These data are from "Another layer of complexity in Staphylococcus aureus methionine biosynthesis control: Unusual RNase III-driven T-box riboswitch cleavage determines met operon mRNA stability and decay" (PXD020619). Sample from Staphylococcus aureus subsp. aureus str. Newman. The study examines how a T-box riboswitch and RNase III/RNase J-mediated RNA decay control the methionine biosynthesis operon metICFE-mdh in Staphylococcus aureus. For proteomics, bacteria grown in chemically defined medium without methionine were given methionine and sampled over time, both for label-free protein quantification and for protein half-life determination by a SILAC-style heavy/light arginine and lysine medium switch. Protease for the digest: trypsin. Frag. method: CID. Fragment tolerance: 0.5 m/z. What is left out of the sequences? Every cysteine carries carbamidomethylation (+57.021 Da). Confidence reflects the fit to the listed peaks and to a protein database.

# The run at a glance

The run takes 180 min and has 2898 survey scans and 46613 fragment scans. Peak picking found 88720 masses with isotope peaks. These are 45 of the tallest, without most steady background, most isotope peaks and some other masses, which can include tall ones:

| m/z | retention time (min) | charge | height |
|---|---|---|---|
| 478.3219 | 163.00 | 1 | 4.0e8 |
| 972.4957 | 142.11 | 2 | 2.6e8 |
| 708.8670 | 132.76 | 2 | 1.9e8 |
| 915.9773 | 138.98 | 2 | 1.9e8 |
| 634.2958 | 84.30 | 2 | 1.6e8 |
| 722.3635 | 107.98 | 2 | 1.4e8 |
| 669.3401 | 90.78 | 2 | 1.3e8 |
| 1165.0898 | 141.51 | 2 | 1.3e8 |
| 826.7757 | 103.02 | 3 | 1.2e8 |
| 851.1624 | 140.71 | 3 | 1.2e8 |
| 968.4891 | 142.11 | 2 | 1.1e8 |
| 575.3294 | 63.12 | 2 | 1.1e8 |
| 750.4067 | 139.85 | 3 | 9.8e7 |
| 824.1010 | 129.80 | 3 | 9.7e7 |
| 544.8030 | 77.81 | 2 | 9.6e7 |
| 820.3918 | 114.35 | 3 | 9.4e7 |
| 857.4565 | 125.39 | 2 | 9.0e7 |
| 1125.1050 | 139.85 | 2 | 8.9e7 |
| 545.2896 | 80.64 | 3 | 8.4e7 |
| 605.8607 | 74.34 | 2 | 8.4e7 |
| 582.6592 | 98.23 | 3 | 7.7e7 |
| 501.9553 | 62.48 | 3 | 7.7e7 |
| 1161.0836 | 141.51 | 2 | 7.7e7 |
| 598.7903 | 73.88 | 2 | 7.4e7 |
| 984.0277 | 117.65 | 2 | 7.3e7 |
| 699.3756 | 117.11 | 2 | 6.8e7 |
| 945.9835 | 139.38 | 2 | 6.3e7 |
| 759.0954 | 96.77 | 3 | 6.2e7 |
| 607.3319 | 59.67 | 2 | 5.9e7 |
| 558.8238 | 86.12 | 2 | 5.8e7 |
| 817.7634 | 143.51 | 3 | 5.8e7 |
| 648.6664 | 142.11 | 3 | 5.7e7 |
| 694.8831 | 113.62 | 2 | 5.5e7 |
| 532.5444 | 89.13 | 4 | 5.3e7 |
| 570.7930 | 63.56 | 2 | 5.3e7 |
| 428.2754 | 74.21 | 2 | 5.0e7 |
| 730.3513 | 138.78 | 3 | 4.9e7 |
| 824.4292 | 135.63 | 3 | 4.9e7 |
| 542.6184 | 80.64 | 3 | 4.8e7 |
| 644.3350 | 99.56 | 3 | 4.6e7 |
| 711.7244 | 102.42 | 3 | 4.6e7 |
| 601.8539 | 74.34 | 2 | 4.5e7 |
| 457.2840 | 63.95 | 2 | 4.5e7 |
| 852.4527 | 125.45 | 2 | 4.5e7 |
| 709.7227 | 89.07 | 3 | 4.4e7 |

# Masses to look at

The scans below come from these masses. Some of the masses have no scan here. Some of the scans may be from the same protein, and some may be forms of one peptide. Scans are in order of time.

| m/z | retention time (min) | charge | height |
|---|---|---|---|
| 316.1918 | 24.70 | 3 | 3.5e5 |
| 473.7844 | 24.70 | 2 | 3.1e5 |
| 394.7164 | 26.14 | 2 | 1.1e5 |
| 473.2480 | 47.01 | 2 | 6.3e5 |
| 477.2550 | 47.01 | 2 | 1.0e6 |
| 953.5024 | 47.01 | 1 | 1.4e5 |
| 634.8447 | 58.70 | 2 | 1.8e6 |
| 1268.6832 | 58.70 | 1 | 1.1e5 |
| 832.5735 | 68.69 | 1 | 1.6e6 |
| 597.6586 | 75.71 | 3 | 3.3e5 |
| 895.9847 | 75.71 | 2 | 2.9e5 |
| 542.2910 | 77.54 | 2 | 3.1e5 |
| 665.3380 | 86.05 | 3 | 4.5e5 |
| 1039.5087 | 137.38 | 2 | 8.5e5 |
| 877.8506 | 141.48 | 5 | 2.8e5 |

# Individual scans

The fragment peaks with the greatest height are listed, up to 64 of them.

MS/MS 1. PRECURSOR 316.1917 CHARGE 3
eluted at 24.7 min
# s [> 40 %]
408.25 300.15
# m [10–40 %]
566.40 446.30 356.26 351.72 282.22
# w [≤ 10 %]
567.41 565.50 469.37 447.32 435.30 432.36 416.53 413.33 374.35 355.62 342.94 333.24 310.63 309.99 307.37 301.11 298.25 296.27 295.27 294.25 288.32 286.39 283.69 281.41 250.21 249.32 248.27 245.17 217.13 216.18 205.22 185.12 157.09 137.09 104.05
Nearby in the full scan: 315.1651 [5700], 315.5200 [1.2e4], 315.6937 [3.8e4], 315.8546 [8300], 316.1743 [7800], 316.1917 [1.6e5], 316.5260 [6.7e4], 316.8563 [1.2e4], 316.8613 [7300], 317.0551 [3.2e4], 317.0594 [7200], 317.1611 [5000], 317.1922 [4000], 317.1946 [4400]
Marked peaks: 185.12 y1 +R(+10.01) | 356.26 y3 +GN | 566.40 y5 +PI | 283.69 y5++ | 351.72 y6++ +K(+8.01) | 408.25 y7++ +L | 245.17 b2 +ML | 296.27 b5++ +K(+8.01)PI | 282.22 y2-NH3 | 217.13 a2 | 567.41 y5 13C
Peptide call: MLK(+8.01)PIGNR(+10.01) (very strong)

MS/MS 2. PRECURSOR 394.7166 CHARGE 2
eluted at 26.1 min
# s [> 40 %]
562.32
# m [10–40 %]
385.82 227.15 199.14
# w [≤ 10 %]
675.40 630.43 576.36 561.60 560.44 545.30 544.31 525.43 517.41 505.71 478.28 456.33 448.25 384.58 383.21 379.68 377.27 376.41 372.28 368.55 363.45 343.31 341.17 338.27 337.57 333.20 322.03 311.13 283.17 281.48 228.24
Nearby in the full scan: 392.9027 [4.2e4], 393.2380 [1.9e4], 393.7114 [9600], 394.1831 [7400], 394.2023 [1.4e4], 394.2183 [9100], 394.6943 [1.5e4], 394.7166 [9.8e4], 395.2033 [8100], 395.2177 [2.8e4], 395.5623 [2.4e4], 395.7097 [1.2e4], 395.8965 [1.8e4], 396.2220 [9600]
Marked peaks: 333.20 y3 +GTR | 448.25 y4 +D | 562.32 y5 +N | 675.40 y6 +L | 338.27 y6++ | 227.15 b2 +LL | 341.17 b3 +N | 456.33 b4 +D | 199.14 a2 | 385.82 precursor-H2O++
Peptide call: LLNDGTR (very strong)

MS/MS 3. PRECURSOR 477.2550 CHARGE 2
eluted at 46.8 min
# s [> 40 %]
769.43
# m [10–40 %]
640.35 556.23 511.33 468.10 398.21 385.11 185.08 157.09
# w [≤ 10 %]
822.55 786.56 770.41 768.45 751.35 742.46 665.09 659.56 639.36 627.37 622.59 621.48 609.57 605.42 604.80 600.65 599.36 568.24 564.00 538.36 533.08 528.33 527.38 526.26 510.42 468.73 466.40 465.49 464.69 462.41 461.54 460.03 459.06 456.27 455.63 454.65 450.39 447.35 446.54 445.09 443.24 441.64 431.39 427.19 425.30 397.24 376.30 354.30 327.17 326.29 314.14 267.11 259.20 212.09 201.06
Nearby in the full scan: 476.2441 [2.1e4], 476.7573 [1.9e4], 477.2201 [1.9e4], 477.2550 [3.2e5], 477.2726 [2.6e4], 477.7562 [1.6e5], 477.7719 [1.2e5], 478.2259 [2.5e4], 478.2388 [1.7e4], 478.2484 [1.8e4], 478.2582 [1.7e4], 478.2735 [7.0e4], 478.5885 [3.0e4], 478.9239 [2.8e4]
Marked peaks: 212.09 y2 +GK(+8.01) | 327.17 y3 +D | 398.21 y4 +A | 511.33 y5 +I | 640.35 y6 +E | 769.43 y7 +E | 385.11 y7++ | 441.64 y8++ +L | 185.08 b2 +AL | 314.14 b3 +E | 443.24 b4 +E | 556.23 b5 +I | 627.37 b6 +A | 742.46 b7 +D | 751.35 y7-H2O | 425.30 b4-H2O | 157.09 a2 | 528.33 a5 | 468.10 precursor-H2O++ | 770.41 y7 13C
Peptide call: ALEEIADGK(+8.01) (very strong)

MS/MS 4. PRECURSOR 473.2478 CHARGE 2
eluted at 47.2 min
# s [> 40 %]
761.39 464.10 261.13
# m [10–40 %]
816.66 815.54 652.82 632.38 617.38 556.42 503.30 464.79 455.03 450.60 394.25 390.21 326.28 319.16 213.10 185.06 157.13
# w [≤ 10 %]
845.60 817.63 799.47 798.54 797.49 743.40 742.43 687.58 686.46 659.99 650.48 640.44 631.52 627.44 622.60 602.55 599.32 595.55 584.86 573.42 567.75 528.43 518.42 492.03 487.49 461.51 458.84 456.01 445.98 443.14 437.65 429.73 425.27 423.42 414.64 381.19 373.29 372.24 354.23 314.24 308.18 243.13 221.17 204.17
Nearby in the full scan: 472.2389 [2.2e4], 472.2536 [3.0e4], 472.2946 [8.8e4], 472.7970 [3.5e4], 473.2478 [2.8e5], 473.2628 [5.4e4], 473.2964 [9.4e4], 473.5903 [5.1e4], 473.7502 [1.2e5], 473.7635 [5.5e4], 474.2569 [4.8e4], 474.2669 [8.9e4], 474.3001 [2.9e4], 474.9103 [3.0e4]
Relative to scan 3, the neutral mass is about 8.01 Da lighter. Shared peaks include scan 3's b2, b3, b4, b5, b6 and b7. Moved by the same mass: that scan's y2 to 204.17, y3 to 319.16, y4 to 390.21, y5 to 503.30, y6 to 632.38.
Marked peaks: 204.17 y2 +GK | 319.16 y3 +D | 390.21 y4 +A | 503.30 y5 +I | 632.38 y6 +E | 761.39 y7 +E | 185.06 b2 +AL | 314.24 b3 +E | 443.14 b4 +E | 556.42 b5 +I | 627.44 b6 +A | 742.43 b7 +D | 425.27 b4-H2O | 157.13 a2 | 599.32 a6 | 464.10 precursor-H2O++
Peptide call: ALEEIADGK (very strong)

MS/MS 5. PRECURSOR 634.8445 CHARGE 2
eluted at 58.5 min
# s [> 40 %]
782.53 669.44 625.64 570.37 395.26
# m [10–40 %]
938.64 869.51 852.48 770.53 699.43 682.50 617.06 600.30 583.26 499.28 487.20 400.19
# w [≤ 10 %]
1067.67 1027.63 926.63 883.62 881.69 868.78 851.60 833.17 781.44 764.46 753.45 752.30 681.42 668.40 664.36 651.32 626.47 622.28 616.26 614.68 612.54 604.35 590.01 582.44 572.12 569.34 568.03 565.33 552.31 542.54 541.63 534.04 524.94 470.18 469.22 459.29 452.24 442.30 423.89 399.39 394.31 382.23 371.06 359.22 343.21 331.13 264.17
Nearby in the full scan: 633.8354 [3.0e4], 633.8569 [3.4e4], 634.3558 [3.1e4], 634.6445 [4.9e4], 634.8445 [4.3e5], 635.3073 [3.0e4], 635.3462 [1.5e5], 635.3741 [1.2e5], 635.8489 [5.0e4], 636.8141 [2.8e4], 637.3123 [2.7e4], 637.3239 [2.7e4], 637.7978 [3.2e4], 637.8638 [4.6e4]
Marked peaks: 343.21 y3 +TGR(+10.01) | 400.19 y4 +G | 499.28 y5 +V | 570.37 y6 +A | 669.44 y7 +V | 782.53 y8 +I | 881.69 y9 +V | 938.64 y10 +G | 331.13 b3 +SNE | 487.20 b5 +GV | 600.30 b6 +I | 699.43 b7 +V | 770.53 b8 +A | 869.51 b9 +V | 926.63 b10 +G | 1027.63 b11 +T | 382.23 y4-H2O | 552.31 y6-H2O | 764.46 y8-H2O | 469.22 b5-H2O | 583.26 b6-NH3 | 681.42 b7-H2O | 753.45 b8-NH3 | 851.60 b9-H2O | 852.48 b9-NH3 | 459.29 a5 | 470.18 b5-NH3 or y10++ | 582.44 y12-H2O++ or b6-H2O | 625.64 precursor-H2O++
Peptide call: SNEGVIVAVGTGR(+10.01) (very strong)

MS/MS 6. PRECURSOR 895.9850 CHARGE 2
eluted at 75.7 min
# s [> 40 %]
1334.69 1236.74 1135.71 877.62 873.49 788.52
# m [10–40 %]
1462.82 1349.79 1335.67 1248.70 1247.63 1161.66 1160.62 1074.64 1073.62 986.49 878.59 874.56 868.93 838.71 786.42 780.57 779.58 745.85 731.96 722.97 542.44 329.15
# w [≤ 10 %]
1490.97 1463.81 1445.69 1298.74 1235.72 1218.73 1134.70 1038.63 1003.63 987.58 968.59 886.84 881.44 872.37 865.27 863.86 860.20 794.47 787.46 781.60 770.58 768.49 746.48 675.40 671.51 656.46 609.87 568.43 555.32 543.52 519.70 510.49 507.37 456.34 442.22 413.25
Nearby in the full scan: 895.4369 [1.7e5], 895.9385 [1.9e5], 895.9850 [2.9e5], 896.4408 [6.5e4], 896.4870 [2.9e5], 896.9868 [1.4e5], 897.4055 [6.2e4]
Marked peaks: 788.52 y8 | 1038.63 y10 +HI | 1135.71 y11 +P | 568.43 y11++ | 1236.74 y12 +T | 1349.79 y13 +I | 675.40 y13++ | 1462.82 y14 +L | 731.96 y14++ | 838.71 y16++ +NV | 329.15 b3 +DNV | 442.22 b4 +L | 656.46 b6 +IT | 1003.63 b9 +PHI | 722.97 y14-H2O++ | 873.49 b8-NH3 | 886.84 precursor-H2O++ | 874.56 b8-NH3 13C | 1463.81 y14 13C
Peptide call: DNVLITPHIGSASVTTR(+10.01) (very strong)

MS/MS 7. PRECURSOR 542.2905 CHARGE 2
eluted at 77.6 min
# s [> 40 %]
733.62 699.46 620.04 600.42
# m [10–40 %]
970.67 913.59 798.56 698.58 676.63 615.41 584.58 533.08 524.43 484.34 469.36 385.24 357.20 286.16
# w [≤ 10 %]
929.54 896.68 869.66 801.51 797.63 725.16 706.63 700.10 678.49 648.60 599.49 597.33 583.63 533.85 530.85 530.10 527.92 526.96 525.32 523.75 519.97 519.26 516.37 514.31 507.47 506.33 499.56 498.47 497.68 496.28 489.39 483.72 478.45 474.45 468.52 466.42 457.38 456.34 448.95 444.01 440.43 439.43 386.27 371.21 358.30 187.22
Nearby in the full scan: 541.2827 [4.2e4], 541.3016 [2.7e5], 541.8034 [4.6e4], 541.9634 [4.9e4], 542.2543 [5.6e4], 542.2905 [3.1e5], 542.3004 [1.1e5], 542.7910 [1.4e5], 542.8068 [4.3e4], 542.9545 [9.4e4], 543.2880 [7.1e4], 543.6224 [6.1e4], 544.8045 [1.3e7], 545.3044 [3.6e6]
Marked peaks: 469.36 y3 +WQK(+8.01) | 600.42 y4 +M | 699.46 y5 +V | 798.56 y6 +V | 913.59 y7 +D | 970.67 y8 +G | 286.16 b3 +LGD | 385.24 b4 +V | 484.34 b5 +V | 615.41 b6 +M | 801.51 b7 +W | 929.54 b8 +Q | 466.42 b5-H2O | 597.33 b6-H2O | 456.34 a5 | 386.27 b4 13C
Peptide call: LGDVVMWQK(+8.01) (very strong)

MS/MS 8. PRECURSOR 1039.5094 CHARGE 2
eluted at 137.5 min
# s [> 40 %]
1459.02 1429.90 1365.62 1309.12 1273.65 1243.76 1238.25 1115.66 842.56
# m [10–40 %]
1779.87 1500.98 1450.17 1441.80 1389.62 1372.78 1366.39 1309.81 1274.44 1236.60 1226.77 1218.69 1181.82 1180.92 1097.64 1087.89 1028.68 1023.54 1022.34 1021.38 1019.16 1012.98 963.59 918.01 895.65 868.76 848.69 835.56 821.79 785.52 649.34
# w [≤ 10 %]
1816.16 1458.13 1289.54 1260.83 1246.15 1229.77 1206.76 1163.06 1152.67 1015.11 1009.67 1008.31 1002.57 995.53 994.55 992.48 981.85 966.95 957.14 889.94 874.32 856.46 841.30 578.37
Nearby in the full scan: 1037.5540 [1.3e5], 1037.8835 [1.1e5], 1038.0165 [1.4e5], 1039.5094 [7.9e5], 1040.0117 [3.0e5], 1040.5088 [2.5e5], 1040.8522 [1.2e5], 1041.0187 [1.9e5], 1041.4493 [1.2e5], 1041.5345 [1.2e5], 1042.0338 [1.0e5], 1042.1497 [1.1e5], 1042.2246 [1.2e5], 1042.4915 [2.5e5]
Marked peaks: 785.52 y7 | 842.56 y8 +G | 1028.68 y9 +W | 1115.66 y10 +S | 1243.76 y11 +Q | 1429.90 y12 +W | 1500.98 y13 +A | 578.37 b5 | 649.34 b6 +A | 835.56 b7 +W | 963.59 b8 +Q | 1236.60 b10 +SW | 1779.87 b15 | 1097.64 y10-H2O | 1218.69 b10-H2O
Peptide call: YVEADAWQSWGPYLLSGK(+8.01) (very strong)

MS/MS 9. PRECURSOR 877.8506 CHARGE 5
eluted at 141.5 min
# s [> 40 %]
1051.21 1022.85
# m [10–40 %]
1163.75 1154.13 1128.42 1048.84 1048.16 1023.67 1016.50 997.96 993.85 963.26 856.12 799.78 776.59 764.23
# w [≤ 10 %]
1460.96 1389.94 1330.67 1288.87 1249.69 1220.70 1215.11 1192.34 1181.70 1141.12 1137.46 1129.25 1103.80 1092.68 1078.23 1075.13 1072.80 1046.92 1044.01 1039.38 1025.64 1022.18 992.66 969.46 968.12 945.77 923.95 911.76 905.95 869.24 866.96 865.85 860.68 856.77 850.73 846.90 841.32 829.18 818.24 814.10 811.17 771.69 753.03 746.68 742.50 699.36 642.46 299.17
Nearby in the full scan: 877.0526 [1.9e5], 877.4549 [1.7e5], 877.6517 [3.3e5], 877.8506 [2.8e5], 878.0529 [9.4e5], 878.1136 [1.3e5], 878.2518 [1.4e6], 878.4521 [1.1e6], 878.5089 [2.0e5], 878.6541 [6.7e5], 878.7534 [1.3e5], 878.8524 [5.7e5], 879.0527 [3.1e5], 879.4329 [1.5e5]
Marked peaks: 764.23 y13++ | 799.78 y14++ +A | 856.12 y15++ +L | 963.26 y17++ +DV | 1128.42 y20++ +CGL | 1163.75 y21++ +A | 1016.50 y27+++ | 1215.11 y33+++ | 299.17 b3 +GQI | 1288.87 b24++ | 814.10 y22+++ or b8 | 1048.16 y19++ or y28-H2O+++
Peptide call: GQIVDETALIDALDNK(+8.01)EILACGLDVLANEPIDHTHPLMGR(+10.01) (strong)

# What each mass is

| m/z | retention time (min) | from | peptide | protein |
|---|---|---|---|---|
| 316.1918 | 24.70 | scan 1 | MLK(+8.01)PIGNR(+10.01) | groES |
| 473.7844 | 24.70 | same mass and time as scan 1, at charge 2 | MLK(+8.01)PIGNR(+10.01) | groES |
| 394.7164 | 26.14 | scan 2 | LLNDGTR | groES |
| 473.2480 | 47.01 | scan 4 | ALEEIADGK | rpoZ |
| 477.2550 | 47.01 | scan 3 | ALEEIADGK(+8.01) | rpoZ |
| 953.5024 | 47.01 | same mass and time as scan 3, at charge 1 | ALEEIADGK(+8.01) | rpoZ |
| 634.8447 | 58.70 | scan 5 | SNEGVIVAVGTGR(+10.01) | groES |
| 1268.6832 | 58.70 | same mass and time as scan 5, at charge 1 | SNEGVIVAVGTGR(+10.01) | groES |
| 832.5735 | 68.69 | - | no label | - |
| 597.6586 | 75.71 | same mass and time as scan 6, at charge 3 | DNVLITPHIGSASVTTR(+10.01) | D-isomer specific 2-hydroxyacid dehydrogenase (A0A0H3KBQ5) |
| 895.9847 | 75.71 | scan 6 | DNVLITPHIGSASVTTR(+10.01) | D-isomer specific 2-hydroxyacid dehydrogenase (A0A0H3KBQ5) |
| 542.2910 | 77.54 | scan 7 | LGDVVMWQK(+8.01) | D-isomer specific 2-hydroxyacid dehydrogenase (A0A0H3KBQ5) |
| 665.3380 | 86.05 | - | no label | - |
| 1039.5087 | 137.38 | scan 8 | YVEADAWQSWGPYLLSGK(+8.01) | D-isomer specific 2-hydroxyacid dehydrogenase (A0A0H3KBQ5) |
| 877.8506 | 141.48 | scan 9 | GQIVDETALIDALDNK(+8.01)EILACGLDVLANEPIDHTHPLMGR(+10.01) | D-isomer specific 2-hydroxyacid dehydrogenase (A0A0H3KBQ5) |

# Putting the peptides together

- Scans 1, 2 and 5: 3 peptides of Co-chaperonin GroES (groES, A6QIM8). These scans cover residues 1-8 and 34-53 of its 94 residues.
- Scans 6, 7, 8 and 9: 4 peptides of D-isomer specific 2-hydroxyacid dehydrogenase (NWMN_0801, A0A0H3KBQ5). These scans cover residues 21-29, 125-142 and 238-294 of its 319 residues.